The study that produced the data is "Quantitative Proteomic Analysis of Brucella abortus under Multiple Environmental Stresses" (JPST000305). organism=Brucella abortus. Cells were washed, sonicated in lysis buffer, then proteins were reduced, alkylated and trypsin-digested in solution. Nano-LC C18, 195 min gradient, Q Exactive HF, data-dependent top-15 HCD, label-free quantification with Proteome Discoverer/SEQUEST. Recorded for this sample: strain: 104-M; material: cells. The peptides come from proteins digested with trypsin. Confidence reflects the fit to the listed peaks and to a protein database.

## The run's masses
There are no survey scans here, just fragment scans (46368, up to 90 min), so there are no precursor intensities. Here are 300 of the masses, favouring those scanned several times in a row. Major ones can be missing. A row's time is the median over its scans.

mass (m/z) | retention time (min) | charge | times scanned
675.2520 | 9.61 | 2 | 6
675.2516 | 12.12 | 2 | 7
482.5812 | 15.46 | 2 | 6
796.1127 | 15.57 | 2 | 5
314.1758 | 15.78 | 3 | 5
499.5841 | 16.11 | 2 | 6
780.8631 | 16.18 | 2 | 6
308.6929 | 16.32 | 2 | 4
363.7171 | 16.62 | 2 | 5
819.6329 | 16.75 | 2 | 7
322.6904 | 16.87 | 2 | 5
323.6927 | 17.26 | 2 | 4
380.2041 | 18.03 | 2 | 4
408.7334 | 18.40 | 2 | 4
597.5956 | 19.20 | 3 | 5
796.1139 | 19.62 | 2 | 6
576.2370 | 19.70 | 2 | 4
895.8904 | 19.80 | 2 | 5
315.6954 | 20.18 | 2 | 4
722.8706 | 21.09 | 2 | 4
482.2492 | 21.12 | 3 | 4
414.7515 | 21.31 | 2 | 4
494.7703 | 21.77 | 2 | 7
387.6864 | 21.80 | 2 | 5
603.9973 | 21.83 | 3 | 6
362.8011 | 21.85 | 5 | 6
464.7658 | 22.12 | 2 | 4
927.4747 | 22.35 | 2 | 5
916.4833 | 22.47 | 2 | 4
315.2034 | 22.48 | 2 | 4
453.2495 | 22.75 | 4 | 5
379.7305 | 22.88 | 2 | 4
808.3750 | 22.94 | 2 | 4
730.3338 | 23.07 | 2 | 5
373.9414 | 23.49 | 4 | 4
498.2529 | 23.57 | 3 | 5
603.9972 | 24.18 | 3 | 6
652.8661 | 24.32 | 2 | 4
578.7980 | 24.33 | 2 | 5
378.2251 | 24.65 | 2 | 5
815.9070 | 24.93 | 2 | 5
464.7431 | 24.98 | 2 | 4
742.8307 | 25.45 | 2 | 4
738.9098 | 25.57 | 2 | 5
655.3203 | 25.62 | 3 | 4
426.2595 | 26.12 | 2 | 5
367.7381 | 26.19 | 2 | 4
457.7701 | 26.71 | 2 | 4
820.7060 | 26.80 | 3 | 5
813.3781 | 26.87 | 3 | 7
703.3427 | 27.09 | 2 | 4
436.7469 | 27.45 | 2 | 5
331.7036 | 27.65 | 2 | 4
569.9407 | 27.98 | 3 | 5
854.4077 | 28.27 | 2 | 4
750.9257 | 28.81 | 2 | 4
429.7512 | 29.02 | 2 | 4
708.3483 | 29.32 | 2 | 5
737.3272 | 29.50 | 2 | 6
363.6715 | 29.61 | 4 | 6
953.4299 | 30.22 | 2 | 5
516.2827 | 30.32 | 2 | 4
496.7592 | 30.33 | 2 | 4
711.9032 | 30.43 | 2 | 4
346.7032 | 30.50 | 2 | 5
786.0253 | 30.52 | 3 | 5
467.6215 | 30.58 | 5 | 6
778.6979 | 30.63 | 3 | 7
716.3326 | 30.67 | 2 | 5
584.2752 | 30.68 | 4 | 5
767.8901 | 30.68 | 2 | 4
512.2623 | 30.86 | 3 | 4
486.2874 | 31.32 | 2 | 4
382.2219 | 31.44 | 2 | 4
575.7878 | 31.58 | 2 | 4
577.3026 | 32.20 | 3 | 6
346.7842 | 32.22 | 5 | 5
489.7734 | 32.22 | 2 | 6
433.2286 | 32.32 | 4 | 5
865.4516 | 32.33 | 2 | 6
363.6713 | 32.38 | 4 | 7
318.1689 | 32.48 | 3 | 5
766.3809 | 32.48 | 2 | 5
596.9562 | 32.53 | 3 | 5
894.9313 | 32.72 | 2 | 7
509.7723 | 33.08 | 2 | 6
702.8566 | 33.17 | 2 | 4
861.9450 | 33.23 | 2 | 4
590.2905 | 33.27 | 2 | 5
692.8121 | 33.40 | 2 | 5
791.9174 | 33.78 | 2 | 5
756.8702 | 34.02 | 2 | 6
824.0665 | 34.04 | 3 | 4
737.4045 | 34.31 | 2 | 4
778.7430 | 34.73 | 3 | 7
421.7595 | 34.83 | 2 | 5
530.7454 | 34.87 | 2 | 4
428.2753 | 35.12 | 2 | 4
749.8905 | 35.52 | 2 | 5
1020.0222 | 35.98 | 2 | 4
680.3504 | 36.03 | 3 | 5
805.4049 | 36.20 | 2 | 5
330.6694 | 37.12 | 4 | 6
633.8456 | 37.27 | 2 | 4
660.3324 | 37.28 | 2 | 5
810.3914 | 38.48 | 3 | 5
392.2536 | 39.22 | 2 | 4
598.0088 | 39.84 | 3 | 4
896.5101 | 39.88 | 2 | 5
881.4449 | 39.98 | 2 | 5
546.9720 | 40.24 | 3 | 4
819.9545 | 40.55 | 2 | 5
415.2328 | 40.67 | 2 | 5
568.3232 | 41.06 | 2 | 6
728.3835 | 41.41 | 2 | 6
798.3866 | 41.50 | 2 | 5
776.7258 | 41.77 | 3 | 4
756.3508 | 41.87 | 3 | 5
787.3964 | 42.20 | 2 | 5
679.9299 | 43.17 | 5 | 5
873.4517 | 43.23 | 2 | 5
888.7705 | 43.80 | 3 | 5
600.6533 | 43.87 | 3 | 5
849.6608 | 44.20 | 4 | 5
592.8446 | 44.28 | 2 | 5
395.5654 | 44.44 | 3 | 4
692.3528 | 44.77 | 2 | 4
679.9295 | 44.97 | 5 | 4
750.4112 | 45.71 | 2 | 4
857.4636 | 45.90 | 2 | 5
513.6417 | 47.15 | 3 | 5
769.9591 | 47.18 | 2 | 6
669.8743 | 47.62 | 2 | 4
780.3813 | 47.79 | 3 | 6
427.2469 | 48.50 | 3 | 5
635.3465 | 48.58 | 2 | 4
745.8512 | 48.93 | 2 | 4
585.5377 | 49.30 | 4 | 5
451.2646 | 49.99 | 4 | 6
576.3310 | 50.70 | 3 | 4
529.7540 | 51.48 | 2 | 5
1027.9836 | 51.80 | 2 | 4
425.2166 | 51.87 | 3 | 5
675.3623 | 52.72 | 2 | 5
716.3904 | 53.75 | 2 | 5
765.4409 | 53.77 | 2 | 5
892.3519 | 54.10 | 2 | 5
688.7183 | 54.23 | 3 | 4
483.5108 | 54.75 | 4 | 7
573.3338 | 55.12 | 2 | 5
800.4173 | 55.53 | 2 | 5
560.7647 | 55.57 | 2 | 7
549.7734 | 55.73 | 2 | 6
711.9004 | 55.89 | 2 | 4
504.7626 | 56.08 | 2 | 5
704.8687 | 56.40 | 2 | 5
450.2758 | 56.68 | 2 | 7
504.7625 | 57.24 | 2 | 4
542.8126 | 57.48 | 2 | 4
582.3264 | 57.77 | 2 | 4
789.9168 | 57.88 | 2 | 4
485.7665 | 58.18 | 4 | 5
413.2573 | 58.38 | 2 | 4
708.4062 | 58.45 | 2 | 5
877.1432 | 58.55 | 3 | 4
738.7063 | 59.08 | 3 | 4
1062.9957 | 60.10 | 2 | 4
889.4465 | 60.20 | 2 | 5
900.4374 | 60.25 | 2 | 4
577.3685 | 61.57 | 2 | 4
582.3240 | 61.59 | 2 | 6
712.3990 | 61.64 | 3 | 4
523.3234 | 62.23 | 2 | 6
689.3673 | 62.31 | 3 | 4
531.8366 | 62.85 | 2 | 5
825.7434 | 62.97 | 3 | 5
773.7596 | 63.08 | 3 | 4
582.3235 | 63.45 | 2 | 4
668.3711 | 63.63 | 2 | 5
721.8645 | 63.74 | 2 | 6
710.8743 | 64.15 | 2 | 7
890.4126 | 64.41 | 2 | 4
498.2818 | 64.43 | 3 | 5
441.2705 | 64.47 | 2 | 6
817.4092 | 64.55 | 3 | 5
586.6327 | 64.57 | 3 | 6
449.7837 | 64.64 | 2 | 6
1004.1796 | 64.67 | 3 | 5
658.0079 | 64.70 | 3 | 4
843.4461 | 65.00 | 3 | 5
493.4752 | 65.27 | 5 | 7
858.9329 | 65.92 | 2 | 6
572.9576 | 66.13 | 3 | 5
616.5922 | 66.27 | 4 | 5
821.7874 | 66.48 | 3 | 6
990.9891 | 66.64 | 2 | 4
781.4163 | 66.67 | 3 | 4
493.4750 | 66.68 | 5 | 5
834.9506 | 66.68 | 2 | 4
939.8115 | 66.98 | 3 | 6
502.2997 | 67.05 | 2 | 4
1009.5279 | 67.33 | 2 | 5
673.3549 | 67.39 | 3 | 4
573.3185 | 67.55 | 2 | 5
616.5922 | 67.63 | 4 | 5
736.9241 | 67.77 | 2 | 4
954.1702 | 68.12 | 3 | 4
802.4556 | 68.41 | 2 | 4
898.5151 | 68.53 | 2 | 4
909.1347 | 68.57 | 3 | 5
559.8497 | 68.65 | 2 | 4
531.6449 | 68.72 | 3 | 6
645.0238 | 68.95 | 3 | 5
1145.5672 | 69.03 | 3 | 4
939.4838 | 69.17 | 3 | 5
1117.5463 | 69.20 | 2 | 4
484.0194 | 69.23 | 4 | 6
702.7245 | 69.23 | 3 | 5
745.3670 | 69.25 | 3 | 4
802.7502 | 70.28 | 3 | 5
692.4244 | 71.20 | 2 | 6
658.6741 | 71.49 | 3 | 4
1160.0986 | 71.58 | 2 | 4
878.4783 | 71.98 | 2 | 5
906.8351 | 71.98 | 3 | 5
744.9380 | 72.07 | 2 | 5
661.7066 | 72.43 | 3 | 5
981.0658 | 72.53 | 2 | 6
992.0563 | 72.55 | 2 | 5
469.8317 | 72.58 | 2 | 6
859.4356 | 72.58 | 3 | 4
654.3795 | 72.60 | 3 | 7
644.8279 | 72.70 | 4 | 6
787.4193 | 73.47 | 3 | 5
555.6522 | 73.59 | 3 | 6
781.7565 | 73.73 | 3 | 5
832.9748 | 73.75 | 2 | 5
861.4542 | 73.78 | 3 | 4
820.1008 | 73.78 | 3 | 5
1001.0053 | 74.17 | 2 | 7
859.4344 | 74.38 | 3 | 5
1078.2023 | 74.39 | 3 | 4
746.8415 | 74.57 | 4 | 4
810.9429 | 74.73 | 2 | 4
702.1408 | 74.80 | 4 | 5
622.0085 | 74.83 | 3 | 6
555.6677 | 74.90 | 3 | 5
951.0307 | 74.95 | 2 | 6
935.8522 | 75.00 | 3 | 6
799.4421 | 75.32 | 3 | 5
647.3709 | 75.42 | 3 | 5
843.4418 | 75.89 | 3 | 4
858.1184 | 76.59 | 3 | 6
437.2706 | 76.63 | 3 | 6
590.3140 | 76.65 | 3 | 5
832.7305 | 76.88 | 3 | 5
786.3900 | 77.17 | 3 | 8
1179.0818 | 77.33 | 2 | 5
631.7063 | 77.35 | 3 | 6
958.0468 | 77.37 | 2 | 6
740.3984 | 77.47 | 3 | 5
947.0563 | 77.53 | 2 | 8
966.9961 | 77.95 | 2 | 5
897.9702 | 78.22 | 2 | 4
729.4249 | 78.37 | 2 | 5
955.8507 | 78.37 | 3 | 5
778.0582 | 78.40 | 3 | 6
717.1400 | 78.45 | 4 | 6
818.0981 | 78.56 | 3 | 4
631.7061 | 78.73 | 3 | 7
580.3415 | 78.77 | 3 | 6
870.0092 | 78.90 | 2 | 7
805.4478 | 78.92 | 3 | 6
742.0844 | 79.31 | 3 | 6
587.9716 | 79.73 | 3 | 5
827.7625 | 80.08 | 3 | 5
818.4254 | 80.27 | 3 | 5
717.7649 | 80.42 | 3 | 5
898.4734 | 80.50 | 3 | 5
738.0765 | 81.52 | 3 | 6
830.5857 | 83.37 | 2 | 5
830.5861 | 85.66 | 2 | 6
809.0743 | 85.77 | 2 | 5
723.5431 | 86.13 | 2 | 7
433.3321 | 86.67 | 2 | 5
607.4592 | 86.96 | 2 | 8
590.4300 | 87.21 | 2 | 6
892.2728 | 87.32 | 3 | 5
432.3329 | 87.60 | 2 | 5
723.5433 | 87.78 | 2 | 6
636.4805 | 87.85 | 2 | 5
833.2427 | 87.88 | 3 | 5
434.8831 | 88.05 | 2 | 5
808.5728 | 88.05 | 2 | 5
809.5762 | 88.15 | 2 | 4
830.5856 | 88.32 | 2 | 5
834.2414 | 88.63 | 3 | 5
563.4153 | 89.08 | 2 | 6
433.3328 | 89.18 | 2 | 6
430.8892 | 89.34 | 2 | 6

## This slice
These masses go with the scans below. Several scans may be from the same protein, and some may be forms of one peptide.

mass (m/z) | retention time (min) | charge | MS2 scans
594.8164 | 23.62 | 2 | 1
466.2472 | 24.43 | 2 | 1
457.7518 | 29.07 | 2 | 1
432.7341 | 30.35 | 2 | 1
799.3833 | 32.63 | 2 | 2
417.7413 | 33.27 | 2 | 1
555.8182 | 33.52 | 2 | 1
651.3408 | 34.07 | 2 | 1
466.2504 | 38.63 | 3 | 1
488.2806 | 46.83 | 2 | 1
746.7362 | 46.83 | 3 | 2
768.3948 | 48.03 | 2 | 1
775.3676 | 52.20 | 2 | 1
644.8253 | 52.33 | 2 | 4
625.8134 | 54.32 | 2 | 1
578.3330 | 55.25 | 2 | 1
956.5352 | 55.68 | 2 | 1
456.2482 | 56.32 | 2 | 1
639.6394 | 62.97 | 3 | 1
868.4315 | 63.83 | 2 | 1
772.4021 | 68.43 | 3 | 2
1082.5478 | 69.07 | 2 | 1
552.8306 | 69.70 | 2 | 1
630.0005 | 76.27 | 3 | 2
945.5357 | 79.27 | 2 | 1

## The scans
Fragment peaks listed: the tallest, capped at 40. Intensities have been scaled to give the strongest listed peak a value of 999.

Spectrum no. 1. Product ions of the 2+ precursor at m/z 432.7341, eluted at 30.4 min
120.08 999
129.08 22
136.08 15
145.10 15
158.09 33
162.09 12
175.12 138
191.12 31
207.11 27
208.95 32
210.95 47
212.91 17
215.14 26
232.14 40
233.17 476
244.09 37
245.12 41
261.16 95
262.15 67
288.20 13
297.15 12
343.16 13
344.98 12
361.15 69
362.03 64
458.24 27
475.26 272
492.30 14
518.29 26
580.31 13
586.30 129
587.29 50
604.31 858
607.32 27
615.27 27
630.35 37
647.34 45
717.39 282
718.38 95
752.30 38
Annotated peaks:
m/z 120.08: immonium F
m/z 604.31: y5
m/z 233.17: a2
m/z 717.39: y6
m/z 475.26: y4
m/z 175.12: y1
m/z 261.16: b2
m/z 262.15: y2
m/z 587.29: y5-NH3
m/z 245.12: y2-NH3
m/z 244.09: int(EN)
m/z 158.09: y1-NH3
m/z 458.24: y4-NH3
m/z 343.16: int(ENV)
Candidate sequences: {"FLENVSR": "99%"}
Protein: ABC transporter, ATP-binding protein (BruAb1_1738, Q57BC8)

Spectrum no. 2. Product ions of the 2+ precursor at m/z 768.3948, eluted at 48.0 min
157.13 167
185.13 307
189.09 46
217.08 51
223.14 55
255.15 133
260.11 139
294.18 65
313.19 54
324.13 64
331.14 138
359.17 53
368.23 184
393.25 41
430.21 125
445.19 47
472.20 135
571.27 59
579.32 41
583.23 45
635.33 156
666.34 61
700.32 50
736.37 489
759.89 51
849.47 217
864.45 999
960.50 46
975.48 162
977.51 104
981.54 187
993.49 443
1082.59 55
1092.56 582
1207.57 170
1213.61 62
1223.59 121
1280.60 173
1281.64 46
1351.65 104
Annotated peaks:
m/z 864.45: y8
m/z 1092.56: y10
m/z 993.49: y9
m/z 185.13: b2
m/z 1280.60: y12
m/z 157.13: a2
m/z 975.48: y9-H2O
m/z 260.11: int(AGM)
m/z 331.14: int(AAGM)
m/z 472.20: int(PTSGE)
m/z 1223.59: y11
m/z 1351.65: y13
m/z 294.18: y2
m/z 666.34: y6
m/z 571.27: int(PTSGEV)
m/z 313.19: b4
m/z 359.17: int(AGMV)
m/z 759.89: parent-NH3++
m/z 189.09: int(TS)
m/z 579.32: y5
m/z 393.25: y3
Candidate sequences: {"IAAGMVEPTSGEVFK": "99%"}
Protein: ABC transporter, ATP-binding protein (BruAb1_1738, Q57BC8)

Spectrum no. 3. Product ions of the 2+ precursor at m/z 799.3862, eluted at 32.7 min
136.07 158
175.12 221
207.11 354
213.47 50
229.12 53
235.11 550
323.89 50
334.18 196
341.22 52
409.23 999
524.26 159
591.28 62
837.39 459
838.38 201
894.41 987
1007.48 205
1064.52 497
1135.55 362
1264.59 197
Annotated peaks:
m/z 409.23: y3
m/z 894.41: y8
m/z 235.11: b2
m/z 1064.52: y10
m/z 837.39: y7
m/z 1135.55: y11
m/z 207.11: a2
m/z 175.12: y1
m/z 1007.48: y9
m/z 1264.59: y12
m/z 334.18: b3
m/z 524.26: y4
m/z 591.28: b6
m/z 229.12: int(VE)
Candidate sequences: {"AYVEAGLGPTDDPHR": "99%"}
Protein: ABC transporter, ATP-binding protein (BruAb1_1738, Q57BC8)

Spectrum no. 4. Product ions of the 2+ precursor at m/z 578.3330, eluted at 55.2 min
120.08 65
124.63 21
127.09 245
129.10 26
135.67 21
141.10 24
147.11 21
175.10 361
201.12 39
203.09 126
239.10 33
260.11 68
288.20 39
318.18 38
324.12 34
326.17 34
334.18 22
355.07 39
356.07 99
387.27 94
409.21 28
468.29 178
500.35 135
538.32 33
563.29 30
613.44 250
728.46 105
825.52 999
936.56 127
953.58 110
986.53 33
Annotated peaks:
m/z 825.52: y7
m/z 613.44: y5
m/z 468.29: y8-H2O++
m/z 500.35: y4
m/z 936.56: y8-NH3
m/z 203.09: b2
m/z 953.58: y8
m/z 728.46: y6
m/z 387.27: y3
m/z 260.11: int(MQ)
m/z 288.20: y2
m/z 326.17: int(PDI)
m/z 538.32: int(PDILV)
Candidate sequences: {"AMQPDILVIR": "99%"}
Protein: Aspartate carbamoyltransferase catalytic subunit (pyrB, Q577Z8)

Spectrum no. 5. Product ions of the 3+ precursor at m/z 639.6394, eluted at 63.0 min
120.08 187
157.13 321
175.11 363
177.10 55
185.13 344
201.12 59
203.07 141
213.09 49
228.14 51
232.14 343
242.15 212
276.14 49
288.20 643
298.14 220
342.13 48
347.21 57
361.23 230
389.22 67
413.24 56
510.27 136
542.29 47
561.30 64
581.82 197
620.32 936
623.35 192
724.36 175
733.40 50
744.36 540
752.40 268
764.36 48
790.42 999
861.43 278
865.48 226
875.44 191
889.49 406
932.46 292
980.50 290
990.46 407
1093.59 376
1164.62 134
Annotated peaks:
m/z 744.36: y13++
m/z 232.14: y2
m/z 932.46: y8
m/z 861.43: y7
m/z 298.14: b3-H2O
m/z 724.36: y6
m/z 203.07: b2
m/z 561.30: y5
m/z 342.13: int(PDE)
Candidate sequences: {"DSLNPDETLAHYLTDGR": "90%"}
Protein: ABC transporter, ATP-binding protein (BruAb1_1738, Q57BC8)
Likely co-fragmented peptide: LAGFVGIPSFNR (2+), giving b2 185.13, b3 242.15, b4 389.22, y5 620.32, y6 733.40, y7 790.42, y8 889.49, y11 1164.62

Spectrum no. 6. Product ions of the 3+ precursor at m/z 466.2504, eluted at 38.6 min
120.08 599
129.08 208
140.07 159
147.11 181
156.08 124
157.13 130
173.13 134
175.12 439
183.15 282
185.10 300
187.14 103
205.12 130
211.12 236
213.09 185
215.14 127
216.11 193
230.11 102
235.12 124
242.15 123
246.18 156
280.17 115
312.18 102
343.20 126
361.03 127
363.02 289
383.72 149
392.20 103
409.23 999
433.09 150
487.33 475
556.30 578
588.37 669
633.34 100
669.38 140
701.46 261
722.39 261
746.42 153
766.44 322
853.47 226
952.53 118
Annotated peaks:
m/z 409.23: y3
m/z 120.08: immonium F
m/z 556.30: y4
m/z 175.12: y1
m/z 766.44: y6
m/z 853.47: y7
m/z 383.72: y6++
m/z 669.38: y5
m/z 205.12: y3++
m/z 235.12: int(PH)
m/z 952.53: y8
m/z 392.20: y3-NH3
m/z 312.18: y2
m/z 230.11: int(QT)
Candidate sequences: {"TNQTVSPLFPHR": "95%"}
Protein: Aspartate carbamoyltransferase catalytic subunit (pyrB, Q577Z8)

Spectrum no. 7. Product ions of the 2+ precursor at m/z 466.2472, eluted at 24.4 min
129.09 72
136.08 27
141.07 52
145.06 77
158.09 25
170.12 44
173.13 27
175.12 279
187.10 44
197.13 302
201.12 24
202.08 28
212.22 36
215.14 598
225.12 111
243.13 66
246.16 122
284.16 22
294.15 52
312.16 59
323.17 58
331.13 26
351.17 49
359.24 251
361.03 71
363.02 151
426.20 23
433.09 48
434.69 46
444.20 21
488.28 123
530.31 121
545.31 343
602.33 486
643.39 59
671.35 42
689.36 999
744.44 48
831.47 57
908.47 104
Annotated peaks:
m/z 689.36: y7
m/z 215.14: a2
m/z 602.33: y6
m/z 545.31: y5
m/z 175.12: y1
m/z 359.24: y3
m/z 488.28: y4
m/z 246.16: y2
m/z 225.12: b2-H2O
m/z 145.06: int(SG)
m/z 243.13: b2
m/z 312.16: b3-H2O
m/z 671.35: y7-H2O
m/z 202.08: int(SGG)
m/z 173.13: int(LS-CO)
m/z 331.13: int(SGGE)
m/z 158.09: y1-NH3
m/z 201.12: int(LS)
m/z 426.20: b5-H2O
Candidate sequences: {"ELSGGELAR": "99%"}
Protein: ABC transporter, ATP-binding protein (BruAb1_1738, Q57BC8)
Likely co-fragmented peptide: VSTLGQAVR (2+), giving y5 530.31, y6 643.39, y7 744.44, y8 831.47

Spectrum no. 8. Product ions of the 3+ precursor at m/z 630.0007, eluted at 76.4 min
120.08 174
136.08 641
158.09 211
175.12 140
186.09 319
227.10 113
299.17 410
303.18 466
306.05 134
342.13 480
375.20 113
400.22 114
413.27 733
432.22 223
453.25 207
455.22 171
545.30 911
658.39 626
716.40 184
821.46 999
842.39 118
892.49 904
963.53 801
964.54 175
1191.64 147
Annotated peaks:
m/z 821.46: y6
m/z 545.30: y4
m/z 892.49: y7
m/z 963.53: y8
m/z 136.08: immonium Y
m/z 658.39: y5
m/z 342.13: int(PED)
m/z 303.18: y2
m/z 299.17: b3
m/z 186.09: b2
m/z 432.22: y3
m/z 158.09: a2
m/z 453.25: b5-H2O
m/z 455.22: int(PEDI)
m/z 1191.64: y10
m/z 175.12: y1
m/z 400.22: b4
m/z 227.10: int(PE)
Candidate sequences: {"NALTAPEDIAAYLIEQR": "99%"}
Protein: Oxidoreductase, FAD-binding (BruAb1_0429, Q57EV9)

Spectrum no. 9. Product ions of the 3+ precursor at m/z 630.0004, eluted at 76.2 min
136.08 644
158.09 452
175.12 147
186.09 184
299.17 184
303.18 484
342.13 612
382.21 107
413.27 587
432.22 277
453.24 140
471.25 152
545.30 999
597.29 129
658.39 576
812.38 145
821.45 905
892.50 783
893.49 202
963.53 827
Same precursor as scan 8 and at about the same time. Shared peaks include scan 8's y1, y2, y3, y4, y5, y6, y7 and y8.
Annotated peaks:
m/z 545.30: y4
m/z 821.45: y6
m/z 963.53: y8
m/z 892.50: y7
m/z 136.08: immonium Y
m/z 342.13: int(PED)
m/z 658.39: y5
m/z 303.18: y2
m/z 158.09: a2
m/z 432.22: y3
m/z 299.17: b3
m/z 186.09: b2
m/z 471.25: b5
m/z 175.12: y1
m/z 812.38: b8
m/z 453.24: b5-H2O
m/z 597.29: int(PEDIAA)
m/z 382.21: b4-H2O
Candidate sequences: {"NALTAPEDIAAYLIEQR": "99%"}
Protein: Oxidoreductase, FAD-binding (BruAb1_0429, Q57EV9)

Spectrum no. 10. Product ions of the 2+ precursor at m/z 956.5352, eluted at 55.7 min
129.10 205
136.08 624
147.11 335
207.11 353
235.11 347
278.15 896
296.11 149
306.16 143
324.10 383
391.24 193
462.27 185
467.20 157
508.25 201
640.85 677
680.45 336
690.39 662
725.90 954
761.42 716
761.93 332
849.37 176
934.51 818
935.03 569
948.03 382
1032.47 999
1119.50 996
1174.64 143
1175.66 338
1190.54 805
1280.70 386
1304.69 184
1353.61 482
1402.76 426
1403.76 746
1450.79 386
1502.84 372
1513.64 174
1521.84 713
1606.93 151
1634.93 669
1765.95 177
Annotated peaks:
m/z 725.90: b14++
m/z 278.15: y2
m/z 761.42: y7
m/z 1521.84: b15
m/z 640.85: b12++
m/z 1634.93: b16
m/z 690.39: b13++
m/z 1450.79: b14
m/z 1280.70: b12
m/z 948.03: parent-NH3++
m/z 680.45: b6
m/z 147.11: y1
m/z 129.10: y1-H2O
m/z 391.24: y3
m/z 462.27: y4
m/z 1765.95: b17
m/z 1606.93: a16
Candidate sequences: {"TPLVLRPGSTEEVAAIMK": "90%"}
Protein: Oxidoreductase, FAD-binding (BruAb1_0429, Q57EV9)
Likely co-fragmented peptide: AYYC[Carbamidomethyl]YASPEELEEMR (2+), giving b2 235.11, y2 306.16, y8 1032.47, y9 1119.50, y10 1190.54, y11 1353.61, y12 1513.64

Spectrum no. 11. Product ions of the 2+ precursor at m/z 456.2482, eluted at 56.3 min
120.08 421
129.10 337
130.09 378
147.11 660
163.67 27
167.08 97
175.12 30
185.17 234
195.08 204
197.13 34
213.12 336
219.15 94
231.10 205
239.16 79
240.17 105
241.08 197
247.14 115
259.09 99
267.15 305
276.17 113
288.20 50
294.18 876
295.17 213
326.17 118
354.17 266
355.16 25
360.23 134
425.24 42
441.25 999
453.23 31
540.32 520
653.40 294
Annotated peaks:
m/z 441.25: y3
m/z 294.18: y2
m/z 147.11: y1
m/z 540.32: y4
m/z 120.08: immonium F
m/z 130.09: y1-NH3
m/z 653.40: y5
m/z 354.17: b3-H2O
m/z 231.10: a2
m/z 241.08: b2-H2O
m/z 360.23: int(LVF)
m/z 247.14: int(VF)
m/z 276.17: y2-H2O
m/z 259.09: b2
m/z 219.15: int(VF-CO)
m/z 453.23: b4-H2O
Candidate sequences: {"EELVFFK": "99%"}
Protein: Oxidoreductase, FAD-binding (BruAb1_0429, Q57EV9)

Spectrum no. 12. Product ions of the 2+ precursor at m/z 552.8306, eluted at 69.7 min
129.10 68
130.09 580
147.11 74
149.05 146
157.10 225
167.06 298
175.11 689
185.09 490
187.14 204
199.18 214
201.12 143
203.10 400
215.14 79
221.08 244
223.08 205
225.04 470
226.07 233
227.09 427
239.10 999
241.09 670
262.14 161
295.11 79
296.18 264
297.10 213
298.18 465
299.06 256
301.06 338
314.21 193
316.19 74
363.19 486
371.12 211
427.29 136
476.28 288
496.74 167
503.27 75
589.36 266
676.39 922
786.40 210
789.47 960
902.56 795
Annotated peaks:
m/z 789.47: y7
m/z 676.39: y6
m/z 902.56: y8
m/z 175.11: a2
m/z 130.09: y1-NH3
m/z 185.09: b2-H2O
m/z 363.19: y3
m/z 298.18: b3-H2O
m/z 203.10: b2
m/z 476.28: y4
m/z 589.36: y5
m/z 187.14: int(TL-CO)
m/z 314.21: int(LLS)
m/z 262.14: y2
m/z 201.12: int(LS)
m/z 427.29: int(LLSL)
m/z 215.14: int(TL)
m/z 316.19: b3
m/z 147.11: y1
m/z 129.10: y1-H2O
Candidate sequences: {"TTLLSLLTDK": "99%"}
Protein: ABC transporter, ATP-binding protein (BruAb1_1738, Q57BC8)

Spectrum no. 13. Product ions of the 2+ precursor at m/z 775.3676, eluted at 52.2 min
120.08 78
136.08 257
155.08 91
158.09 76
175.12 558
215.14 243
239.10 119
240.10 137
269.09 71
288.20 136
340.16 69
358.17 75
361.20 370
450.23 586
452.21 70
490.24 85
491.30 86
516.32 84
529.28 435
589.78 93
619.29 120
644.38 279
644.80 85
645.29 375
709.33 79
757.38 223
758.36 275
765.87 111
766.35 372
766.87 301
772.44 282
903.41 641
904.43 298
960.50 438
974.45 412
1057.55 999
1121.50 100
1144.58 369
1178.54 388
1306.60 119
Annotated peaks:
m/z 903.41: y6
m/z 175.12: y1
m/z 974.45: y7
m/z 1178.54: y9
m/z 645.29: y10-NH3++
m/z 766.35: y5
m/z 361.20: y2
m/z 215.14: a2
m/z 619.29: y4
m/z 1306.60: y10
m/z 589.78: y9++
m/z 490.24: y3
m/z 644.80: y10-H2O++
m/z 709.33: y11-H2O++
m/z 120.08: immonium F
m/z 158.09: y1-NH3
m/z 452.21: y6++
Candidate sequences: {"LEQGFAHFEEWR selected as M+1": "99%"}
Protein: ABC transporter, ATP-binding protein (BruAb1_1738, Q57BC8)

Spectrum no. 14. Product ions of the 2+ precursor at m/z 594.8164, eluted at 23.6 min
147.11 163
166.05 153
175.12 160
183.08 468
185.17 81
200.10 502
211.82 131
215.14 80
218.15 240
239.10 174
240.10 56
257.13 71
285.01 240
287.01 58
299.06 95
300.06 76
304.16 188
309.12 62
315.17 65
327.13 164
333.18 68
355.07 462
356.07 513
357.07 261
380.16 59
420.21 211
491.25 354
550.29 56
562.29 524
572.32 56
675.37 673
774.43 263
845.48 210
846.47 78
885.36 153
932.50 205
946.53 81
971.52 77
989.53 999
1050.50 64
Annotated peaks:
m/z 989.53: y11
m/z 675.37: y7
m/z 562.29: y6
m/z 200.10: b2
m/z 183.08: b2-NH3
m/z 491.25: y5
m/z 774.43: y8
m/z 218.15: y2
m/z 420.21: y4
m/z 845.48: y9
m/z 932.50: y10
m/z 327.13: b4-NH3
m/z 147.11: y1
m/z 971.52: y11-H2O
m/z 257.13: b3
m/z 333.18: y3
m/z 315.17: y3-H2O
m/z 550.29: y12-H2O++
m/z 240.10: b3-NH3
Candidate sequences: {"AQGSAVLAASDAK": "99%"}
Protein: ABC transporter, ATP-binding protein (BruAb1_1738, Q57BC8)

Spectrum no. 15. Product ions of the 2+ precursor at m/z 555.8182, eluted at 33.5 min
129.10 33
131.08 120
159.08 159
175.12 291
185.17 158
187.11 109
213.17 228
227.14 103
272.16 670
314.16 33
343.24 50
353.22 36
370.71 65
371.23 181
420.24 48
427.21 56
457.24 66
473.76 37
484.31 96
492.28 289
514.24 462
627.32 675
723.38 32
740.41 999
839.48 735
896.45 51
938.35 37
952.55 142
Annotated peaks:
m/z 740.41: y6
m/z 839.48: y7
m/z 627.32: y5
m/z 272.16: b3
m/z 514.24: y4
m/z 175.12: y1
m/z 371.23: b4
m/z 159.08: b2
m/z 952.55: y8
m/z 131.08: a2
m/z 484.31: b5
m/z 370.71: y6++
m/z 427.21: y3
m/z 343.24: a4
m/z 420.24: y7++
m/z 353.22: b4-H2O
m/z 314.16: y5++
m/z 723.38: y6-NH3
Candidate sequences: {"SAIVLISHDR": "99%"}
Protein: ABC transporter, ATP-binding protein (BruAb1_1738, Q57BC8)

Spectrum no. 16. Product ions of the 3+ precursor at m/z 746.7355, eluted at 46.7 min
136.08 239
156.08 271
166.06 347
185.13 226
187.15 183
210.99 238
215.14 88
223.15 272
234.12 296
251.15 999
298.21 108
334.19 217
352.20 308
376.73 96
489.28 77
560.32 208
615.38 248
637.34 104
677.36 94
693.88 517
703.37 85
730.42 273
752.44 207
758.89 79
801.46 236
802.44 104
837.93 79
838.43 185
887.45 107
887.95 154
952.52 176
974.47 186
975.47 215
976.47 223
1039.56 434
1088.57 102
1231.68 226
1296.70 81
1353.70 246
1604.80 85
Annotated peaks:
m/z 251.15: b2
m/z 1039.56: y10
m/z 352.20: b3
m/z 615.38: y6
m/z 1353.70: y14
m/z 136.08: immonium Y
m/z 334.19: b3-H2O
m/z 752.44: y7
m/z 187.15: int(TI-CO)
m/z 952.52: y9
m/z 887.95: y18++ M+1
m/z 887.45: y18++
m/z 376.73: y7++
m/z 677.36: y14++
m/z 215.14: int(TI)
m/z 1296.70: y13
m/z 837.93: y17++
m/z 758.89: y15++
Candidate sequences: {"IHTIVASYGGSISAEHGIGQLK": "99%"}
Protein: Oxidoreductase, FAD-binding (BruAb1_0429, Q57EV9)

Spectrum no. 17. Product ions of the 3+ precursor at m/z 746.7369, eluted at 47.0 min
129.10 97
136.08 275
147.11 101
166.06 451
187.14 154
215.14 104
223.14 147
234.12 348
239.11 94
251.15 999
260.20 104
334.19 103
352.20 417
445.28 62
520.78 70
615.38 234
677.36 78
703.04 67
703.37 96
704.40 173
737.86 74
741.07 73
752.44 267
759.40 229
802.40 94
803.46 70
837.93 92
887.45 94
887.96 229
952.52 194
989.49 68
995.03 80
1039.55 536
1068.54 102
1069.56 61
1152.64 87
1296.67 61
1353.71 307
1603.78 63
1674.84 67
The same precursor as scan 16 and at about the same time. The peaks in common include scan 16's y6, y7, y9, y10, y14, y14++, y17++ and y18++.
Annotated peaks:
m/z 251.15: b2
m/z 1039.55: y10
m/z 352.20: b3
m/z 1353.71: y14
m/z 136.08: immonium Y
m/z 752.44: y7
m/z 615.38: y6
m/z 952.52: y9
m/z 704.40: b7-H2O
m/z 187.14: int(TI-CO)
m/z 223.14: y4++
m/z 215.14: int(TI)
m/z 260.20: y2
m/z 334.19: b3-H2O
m/z 1068.54: b11-H2O
m/z 147.11: y1
m/z 129.10: y1-H2O
m/z 239.11: int(HT)
m/z 802.40: y16++
m/z 887.45: y18++
m/z 837.93: y17++
m/z 1152.64: y11
m/z 677.36: y14++
m/z 741.07: parent-NH3+++
m/z 1674.84: y17
m/z 1603.78: y16
m/z 445.28: y4
m/z 1296.67: y13
Candidate sequences: {"IHTIVASYGGSISAEHGIGQLK": "99%"}
Protein: Oxidoreductase, FAD-binding (BruAb1_0429, Q57EV9)

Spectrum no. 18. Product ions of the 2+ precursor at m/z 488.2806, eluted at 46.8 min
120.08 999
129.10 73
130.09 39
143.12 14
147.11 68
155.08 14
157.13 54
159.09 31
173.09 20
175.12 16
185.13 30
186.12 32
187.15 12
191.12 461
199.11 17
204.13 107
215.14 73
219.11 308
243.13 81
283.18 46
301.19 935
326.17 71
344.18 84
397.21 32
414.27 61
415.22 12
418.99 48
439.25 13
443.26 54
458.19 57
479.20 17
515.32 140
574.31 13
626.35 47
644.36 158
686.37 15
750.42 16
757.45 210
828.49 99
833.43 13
Annotated peaks:
m/z 120.08: immonium F
m/z 301.19: y3
m/z 191.12: a2
m/z 219.11: b2
m/z 757.45: y7
m/z 644.36: y6
m/z 515.32: y5
m/z 204.13: y2
m/z 828.49: y8
m/z 344.18: int(LET)
m/z 243.13: int(LE)
m/z 215.14: int(TL)
m/z 129.10: y1-H2O
m/z 326.17: int(LET-H2O)
m/z 147.11: y1
m/z 414.27: y4
m/z 157.13: int(AL-CO)
m/z 626.35: y6-H2O
m/z 283.18: y3-H2O
m/z 130.09: y1-NH3
m/z 186.12: y2-H2O
m/z 185.13: int(AL)
m/z 155.08: int(PG)
m/z 415.22: int(ALET)
m/z 187.15: int(TL-CO)
Candidate sequences: {"FALETLPGK": "99%"}
Protein: ABC transporter, ATP-binding protein (BruAb1_1738, Q57BC8)

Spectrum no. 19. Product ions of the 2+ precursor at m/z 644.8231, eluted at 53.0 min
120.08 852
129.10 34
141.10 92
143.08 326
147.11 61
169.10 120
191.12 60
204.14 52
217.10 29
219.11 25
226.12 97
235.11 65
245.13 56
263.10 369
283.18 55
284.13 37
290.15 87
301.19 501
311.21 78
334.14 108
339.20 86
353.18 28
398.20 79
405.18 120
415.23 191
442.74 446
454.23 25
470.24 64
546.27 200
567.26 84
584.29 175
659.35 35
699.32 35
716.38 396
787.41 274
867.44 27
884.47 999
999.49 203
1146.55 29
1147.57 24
Annotated peaks:
m/z 884.47: y9
m/z 120.08: immonium F
m/z 301.19: y3
m/z 442.74: y9++
m/z 716.38: y7
m/z 263.10: int(FD)
m/z 143.08: b2
m/z 787.41: y8
m/z 999.49: y10
m/z 546.27: y5
m/z 415.23: y4
m/z 584.29: int(PAGIMN)
m/z 405.18: b4
m/z 169.10: int(PA)
m/z 334.14: int(AFD)
m/z 226.12: int(PAG)
m/z 141.10: int(PA-CO)
m/z 290.15: b3
m/z 339.20: int(PAGI)
m/z 398.20: y4-NH3
m/z 235.11: int(FD-CO)
m/z 470.24: int(PAGIM)
m/z 147.11: y1
m/z 191.12: int(AF-CO)
m/z 283.18: y3-H2O
m/z 204.14: y2
m/z 284.13: int(DPA)
m/z 659.35: y6
m/z 129.10: y1-H2O
m/z 1146.55: y11
m/z 867.44: y9-NH3
m/z 219.11: int(AF)
Candidate sequences: {"AAFDPAGIMNPGK": "99%"}
Protein: Oxidoreductase, FAD-binding (BruAb1_0429, Q57EV9)

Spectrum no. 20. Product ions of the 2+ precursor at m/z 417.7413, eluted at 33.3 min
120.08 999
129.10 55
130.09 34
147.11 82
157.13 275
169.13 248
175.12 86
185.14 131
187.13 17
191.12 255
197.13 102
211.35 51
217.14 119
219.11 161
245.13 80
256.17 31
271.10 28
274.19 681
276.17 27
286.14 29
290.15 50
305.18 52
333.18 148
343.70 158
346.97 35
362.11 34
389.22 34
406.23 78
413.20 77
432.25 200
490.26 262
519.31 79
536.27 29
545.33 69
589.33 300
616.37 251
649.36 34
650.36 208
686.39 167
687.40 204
Annotated peaks:
m/z 120.08: immonium F
m/z 191.12: a2
m/z 616.37: y6
m/z 687.40: y7
m/z 432.25: y4
m/z 219.11: b2
m/z 333.18: y3
m/z 147.11: y1
m/z 545.33: y5
m/z 129.10: y1-H2O
m/z 290.15: b3
m/z 130.09: y1-NH3
m/z 256.17: int(AAI)
m/z 286.14: int(VGE)
Candidate sequences: {"FAAIVGEK": "99%"}
Protein: Oxidoreductase, FAD-binding (BruAb1_0429, Q57EV9)
Likely co-fragmented peptide: FPVTDVR (2+), giving y1 175.12, b2 245.13, y2 274.19, y3 389.22, y4 490.26, y5 589.33, y6 686.39

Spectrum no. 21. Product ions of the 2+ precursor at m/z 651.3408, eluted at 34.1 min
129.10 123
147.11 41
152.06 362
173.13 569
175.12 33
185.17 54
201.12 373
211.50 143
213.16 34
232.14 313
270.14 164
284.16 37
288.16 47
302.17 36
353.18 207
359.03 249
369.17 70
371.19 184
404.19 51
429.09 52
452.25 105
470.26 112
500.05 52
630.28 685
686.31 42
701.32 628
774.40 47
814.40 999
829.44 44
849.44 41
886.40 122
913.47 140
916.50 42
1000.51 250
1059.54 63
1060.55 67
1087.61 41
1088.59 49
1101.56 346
Annotated peaks:
m/z 630.28: y6
m/z 701.32: y7
m/z 173.13: a2
m/z 201.12: b2
m/z 1101.56: y11
m/z 232.14: y2
m/z 1000.51: y10
m/z 371.19: b4-H2O
m/z 270.14: int(VTS-H2O)
m/z 913.47: y9
m/z 470.26: b5-H2O
m/z 185.17: int(VI-CO)
m/z 404.19: y4
m/z 288.16: int(VTS)
m/z 284.16: b3-H2O
m/z 302.17: b3
m/z 213.16: int(VI)
m/z 175.12: y1
Candidate sequences: {"TVTSVIAPEGDGR": "99%"}
Protein: ABC transporter, ATP-binding protein (BruAb1_1738, Q57BC8)

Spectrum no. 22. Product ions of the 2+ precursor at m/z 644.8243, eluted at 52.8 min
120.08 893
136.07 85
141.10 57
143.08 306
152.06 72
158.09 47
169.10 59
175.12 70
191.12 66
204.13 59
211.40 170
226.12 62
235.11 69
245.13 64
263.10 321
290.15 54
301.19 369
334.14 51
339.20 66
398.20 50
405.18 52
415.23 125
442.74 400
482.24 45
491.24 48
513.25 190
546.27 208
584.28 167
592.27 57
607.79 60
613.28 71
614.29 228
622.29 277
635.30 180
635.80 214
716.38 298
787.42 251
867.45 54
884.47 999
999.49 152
The same precursor as scan 19 and at about the same time. Recurring here: scan 19's y3, y4, y5, y7, y8, y9, y9++ and y10.
Annotated peaks:
m/z 884.47: y9
m/z 120.08: immonium F
m/z 442.74: y9++
m/z 301.19: y3
m/z 263.10: int(FD)
m/z 143.08: b2
m/z 716.38: y7
m/z 787.42: y8
m/z 546.27: y5
m/z 584.28: int(PAGIMN)
m/z 999.49: y10
m/z 415.23: y4
m/z 235.11: int(FD-CO)
m/z 339.20: int(PAGI)
m/z 226.12: int(PAG)
m/z 204.13: y2
m/z 169.10: int(PA)
m/z 141.10: int(PA-CO)
m/z 290.15: b3
m/z 405.18: b4
m/z 334.14: int(AFD)
m/z 398.20: y4-NH3
m/z 491.24: y10-H2O++
Candidate sequences: {"AAFDPAGIMNPGK": "99%"}
Protein: Oxidoreductase, FAD-binding (BruAb1_0429, Q57EV9)

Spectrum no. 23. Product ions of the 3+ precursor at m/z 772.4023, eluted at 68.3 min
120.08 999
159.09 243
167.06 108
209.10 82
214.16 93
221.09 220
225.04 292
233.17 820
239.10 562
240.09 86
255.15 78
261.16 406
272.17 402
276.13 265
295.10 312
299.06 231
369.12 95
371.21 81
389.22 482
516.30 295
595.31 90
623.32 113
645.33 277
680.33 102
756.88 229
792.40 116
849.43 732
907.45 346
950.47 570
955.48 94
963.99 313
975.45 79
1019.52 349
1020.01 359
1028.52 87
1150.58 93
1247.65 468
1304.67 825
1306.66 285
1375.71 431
Annotated peaks:
m/z 120.08: immonium F
m/z 1304.67: y12
m/z 233.17: a2
m/z 849.43: y7
m/z 950.47: y8
m/z 389.22: b3
m/z 1247.65: y11
m/z 1375.71: y13
m/z 261.16: b2
m/z 272.17: y2
m/z 1019.52: y19-NH3++
m/z 907.45: y17++
m/z 963.99: y18++
m/z 516.30: y4
m/z 645.33: y5
m/z 276.13: int(FQ)
m/z 756.88: y14++
m/z 792.40: y6
m/z 955.48: y18-NH3++
m/z 1150.58: y10
m/z 209.10: int(HA)
m/z 371.21: b3-H2O
m/z 255.15: y2-NH3
Candidate sequences: {"LFQLATEHAGPSLTGFELMPR": "99%"}
Protein: Oxidoreductase, FAD-binding (BruAb1_0429, Q57EV9)

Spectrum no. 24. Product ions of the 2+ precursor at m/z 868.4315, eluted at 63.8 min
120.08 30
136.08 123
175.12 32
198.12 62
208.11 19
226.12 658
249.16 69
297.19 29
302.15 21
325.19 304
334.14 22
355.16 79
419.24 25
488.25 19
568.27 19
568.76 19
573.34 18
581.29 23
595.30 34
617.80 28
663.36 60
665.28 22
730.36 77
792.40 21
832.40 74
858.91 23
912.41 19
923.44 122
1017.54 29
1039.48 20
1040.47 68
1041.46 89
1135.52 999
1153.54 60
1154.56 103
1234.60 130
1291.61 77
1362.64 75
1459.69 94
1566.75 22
Annotated peaks:
m/z 1135.52: y10
m/z 325.19: int(PQV)
m/z 1234.60: y11
m/z 136.08: immonium Y
m/z 923.44: y8
m/z 1459.69: y13
m/z 730.36: y13++
m/z 1362.64: y12
m/z 249.16: a2
m/z 663.36: y6
m/z 175.12: y1
m/z 120.08: immonium F
m/z 617.80: y11++
m/z 334.14: int(EGF)
m/z 792.40: y7
m/z 568.27: y10++
Candidate sequences: {"YLPQVPDMEGFANVR": "99%"}
Protein: ABC transporter, ATP-binding protein (BruAb1_1738, Q57BC8)
Likely co-fragmented peptide: APGFAHLQAMDFLC[Carbamidomethyl]R (2+), giving b3 226.12, b6 581.29, y4 595.30, y7 912.41, y8 1040.47

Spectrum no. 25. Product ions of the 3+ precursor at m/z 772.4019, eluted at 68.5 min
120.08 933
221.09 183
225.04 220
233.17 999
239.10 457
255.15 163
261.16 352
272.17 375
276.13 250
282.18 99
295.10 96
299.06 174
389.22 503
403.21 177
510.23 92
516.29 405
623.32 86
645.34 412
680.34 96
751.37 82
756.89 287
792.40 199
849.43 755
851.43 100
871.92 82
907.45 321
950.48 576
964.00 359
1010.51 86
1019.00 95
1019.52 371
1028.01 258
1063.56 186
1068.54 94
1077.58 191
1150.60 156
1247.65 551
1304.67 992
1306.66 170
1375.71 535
Same precursor as scan 23 and at about the same time. The peaks in common include that scan's y8, y10, y11, y12, y13, y14++, y17++ and y18++.
Annotated peaks:
m/z 233.17: a2
m/z 1304.67: y12
m/z 120.08: immonium F
m/z 849.43: y7
m/z 950.48: y8
m/z 1247.65: y11
m/z 1375.71: y13
m/z 389.22: b3
m/z 645.34: y5
m/z 516.29: y4
m/z 272.17: y2
m/z 1019.52: y19-NH3++
m/z 964.00: y18++
m/z 261.16: b2
m/z 907.45: y17++
m/z 756.89: y14++
m/z 1028.01: y19++
m/z 276.13: int(FQ)
m/z 792.40: y6
m/z 1063.56: y9
m/z 403.21: y3
m/z 255.15: y2-NH3
m/z 1150.60: y10
m/z 1019.00: y19-H2O++
m/z 1068.54: b10
m/z 871.92: y16++
Candidate sequences: {"LFQLATEHAGPSLTGFELMPR": "99%"}
Protein: Oxidoreductase, FAD-binding (BruAb1_0429, Q57EV9)

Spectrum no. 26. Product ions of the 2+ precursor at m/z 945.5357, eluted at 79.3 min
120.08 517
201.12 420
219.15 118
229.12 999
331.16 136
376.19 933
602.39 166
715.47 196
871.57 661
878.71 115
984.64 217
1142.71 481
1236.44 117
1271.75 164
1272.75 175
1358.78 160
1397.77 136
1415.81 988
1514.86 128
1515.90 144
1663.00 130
Annotated peaks:
m/z 229.12: b2
m/z 1415.81: y15
m/z 376.19: b3
m/z 871.57: y9
m/z 120.08: immonium F
m/z 1142.71: y12
m/z 201.12: a2
m/z 984.64: y10
m/z 715.47: y7
m/z 1272.75: y13 M+1
m/z 602.39: y6
m/z 1271.75: y13
m/z 1358.78: y14
m/z 1514.86: y16
Candidate sequences: {"DIFVGSEGTLGVITAAVLK": "99%"}
Protein: Oxidoreductase, FAD-binding (BruAb1_0429, Q57EV9)

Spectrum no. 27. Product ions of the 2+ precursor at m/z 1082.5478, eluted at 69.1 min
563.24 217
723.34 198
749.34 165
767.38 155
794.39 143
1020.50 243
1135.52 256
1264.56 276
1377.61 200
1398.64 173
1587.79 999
Annotated peaks:
m/z 1587.79: y15
m/z 1264.56: y12
m/z 1135.52: y11
m/z 1020.50: y10
m/z 563.24: y5
m/z 749.34: y7
m/z 794.39: y15++
Candidate sequences: {"LTFGGTPLLEDASLSVSEGDR": "90%"}
Protein: ABC transporter, ATP-binding protein (BruAb1_1738, Q57BC8)

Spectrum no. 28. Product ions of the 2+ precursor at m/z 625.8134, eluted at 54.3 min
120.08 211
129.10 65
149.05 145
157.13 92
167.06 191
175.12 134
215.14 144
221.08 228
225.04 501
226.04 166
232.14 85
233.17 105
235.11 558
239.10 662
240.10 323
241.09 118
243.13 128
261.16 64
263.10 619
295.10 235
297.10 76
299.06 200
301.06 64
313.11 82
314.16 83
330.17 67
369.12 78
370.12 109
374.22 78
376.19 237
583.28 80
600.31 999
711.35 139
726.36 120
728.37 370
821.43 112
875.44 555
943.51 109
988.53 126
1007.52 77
Annotated peaks:
m/z 600.31: y5
m/z 263.10: b2
m/z 235.11: a2
m/z 875.44: y7
m/z 728.37: y6
m/z 376.19: b3
m/z 120.08: immonium F
m/z 711.35: y6-NH3
m/z 175.12: y1
m/z 988.53: y8
m/z 233.17: int(FL-CO)
m/z 583.28: y5-NH3
m/z 374.22: y3
m/z 261.16: int(FL)
Candidate sequences: {"DFLFQPEQAR": "99%"}
Protein: ABC transporter, ATP-binding protein (BruAb1_1738, Q57BC8)

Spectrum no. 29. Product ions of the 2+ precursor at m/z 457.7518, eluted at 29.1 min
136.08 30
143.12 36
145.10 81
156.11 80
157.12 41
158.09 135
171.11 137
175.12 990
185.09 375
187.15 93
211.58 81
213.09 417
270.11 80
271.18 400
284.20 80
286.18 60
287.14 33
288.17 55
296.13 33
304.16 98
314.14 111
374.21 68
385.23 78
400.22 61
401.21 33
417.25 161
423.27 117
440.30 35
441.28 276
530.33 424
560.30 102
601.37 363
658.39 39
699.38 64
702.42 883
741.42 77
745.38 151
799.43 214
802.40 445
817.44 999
Annotated peaks:
m/z 817.44: y7
m/z 175.12: y1
m/z 702.42: y6
m/z 530.33: y4
m/z 213.09: b2
m/z 185.09: a2
m/z 601.37: y5
m/z 799.43: y7-H2O
m/z 417.25: y3
m/z 158.09: y1-NH3
m/z 314.14: b3
m/z 304.16: y2
m/z 400.22: y3-NH3
m/z 286.18: int(TAL)
m/z 287.14: y2-NH3
m/z 401.21: int(DTAL)
m/z 296.13: b3-H2O
Candidate sequences: {"PDTALIER": "99%"}
Protein: Oxidoreductase, FAD-binding (BruAb1_0429, Q57EV9)

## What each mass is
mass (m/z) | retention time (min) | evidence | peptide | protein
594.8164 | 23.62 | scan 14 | AQGSAVLAASDAK | ABC transporter, ATP-binding protein (Q57BC8)
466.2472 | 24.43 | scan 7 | ELSGGELAR | ABC transporter, ATP-binding protein (Q57BC8)
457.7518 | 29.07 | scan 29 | PDTALIER | Oxidoreductase, FAD-binding (Q57EV9)
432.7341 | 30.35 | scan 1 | FLENVSR | ABC transporter, ATP-binding protein (Q57BC8)
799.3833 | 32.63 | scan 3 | AYVEAGLGPTDDPHR | ABC transporter, ATP-binding protein (Q57BC8)
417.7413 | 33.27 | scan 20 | FAAIVGEK | Oxidoreductase, FAD-binding (Q57EV9)
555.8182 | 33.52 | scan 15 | SAIVLISHDR | ABC transporter, ATP-binding protein (Q57BC8)
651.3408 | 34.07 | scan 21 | TVTSVIAPEGDGR | ABC transporter, ATP-binding protein (Q57BC8)
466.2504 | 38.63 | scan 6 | TNQTVSPLFPHR | pyrB
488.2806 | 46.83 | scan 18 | FALETLPGK | ABC transporter, ATP-binding protein (Q57BC8)
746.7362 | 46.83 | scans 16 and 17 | IHTIVASYGGSISAEHGIGQLK | Oxidoreductase, FAD-binding (Q57EV9)
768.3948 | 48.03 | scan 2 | IAAGMVEPTSGEVFK | ABC transporter, ATP-binding protein (Q57BC8)
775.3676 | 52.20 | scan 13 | LEQGFAHFEEWR selected as M+1 | ABC transporter, ATP-binding protein (Q57BC8)
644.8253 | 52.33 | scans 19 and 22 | AAFDPAGIMNPGK | Oxidoreductase, FAD-binding (Q57EV9)
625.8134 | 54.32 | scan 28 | DFLFQPEQAR | ABC transporter, ATP-binding protein (Q57BC8)
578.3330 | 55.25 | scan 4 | AMQPDILVIR | pyrB
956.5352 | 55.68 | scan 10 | TPLVLRPGSTEEVAAIMK | Oxidoreductase, FAD-binding (Q57EV9)
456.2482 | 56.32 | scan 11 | EELVFFK | Oxidoreductase, FAD-binding (Q57EV9)
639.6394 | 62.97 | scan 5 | DSLNPDETLAHYLTDGR | ABC transporter, ATP-binding protein (Q57BC8)
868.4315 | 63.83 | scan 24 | YLPQVPDMEGFANVR | ABC transporter, ATP-binding protein (Q57BC8)
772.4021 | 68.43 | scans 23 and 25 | LFQLATEHAGPSLTGFELMPR | Oxidoreductase, FAD-binding (Q57EV9)
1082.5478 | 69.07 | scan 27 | LTFGGTPLLEDASLSVSEGDR | ABC transporter, ATP-binding protein (Q57BC8)
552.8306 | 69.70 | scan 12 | TTLLSLLTDK | ABC transporter, ATP-binding protein (Q57BC8)
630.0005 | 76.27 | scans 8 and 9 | NALTAPEDIAAYLIEQR | Oxidoreductase, FAD-binding (Q57EV9)
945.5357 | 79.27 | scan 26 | DIFVGSEGTLGVITAAVLK | Oxidoreductase, FAD-binding (Q57EV9)

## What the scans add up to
- Scans 1, 2, 3, 5, 7, 12, 13, 14, 15, 18, 21, 24, 27 and 28: 14 peptides of ABC transporter, ATP-binding protein (BruAb1_1738, Q57BC8). These scans cover residues 13-33, 50-64, 72-101, 167-176, 178-184, 197-208, 264-276, 322-331, 355-371, 390-399, 404-412, 467-479 and 536-544 of its 605 residues.
- Scans 4 and 6: 2 peptides of Aspartate carbamoyltransferase catalytic subunit (pyrB, Q577Z8). These scans cover residues 2-13 and 106-115 of its 322 residues.
- Scans 8, 9, 10, 11, 16, 17, 19, 20, 22, 23, 25, 26 and 29: 9 peptides of Oxidoreductase, FAD-binding (BruAb1_0429, Q57EV9). These scans cover residues 2-34, 41-58, 196-214, 238-258, 414-435, 437-443 and 456-468 of its 470 residues.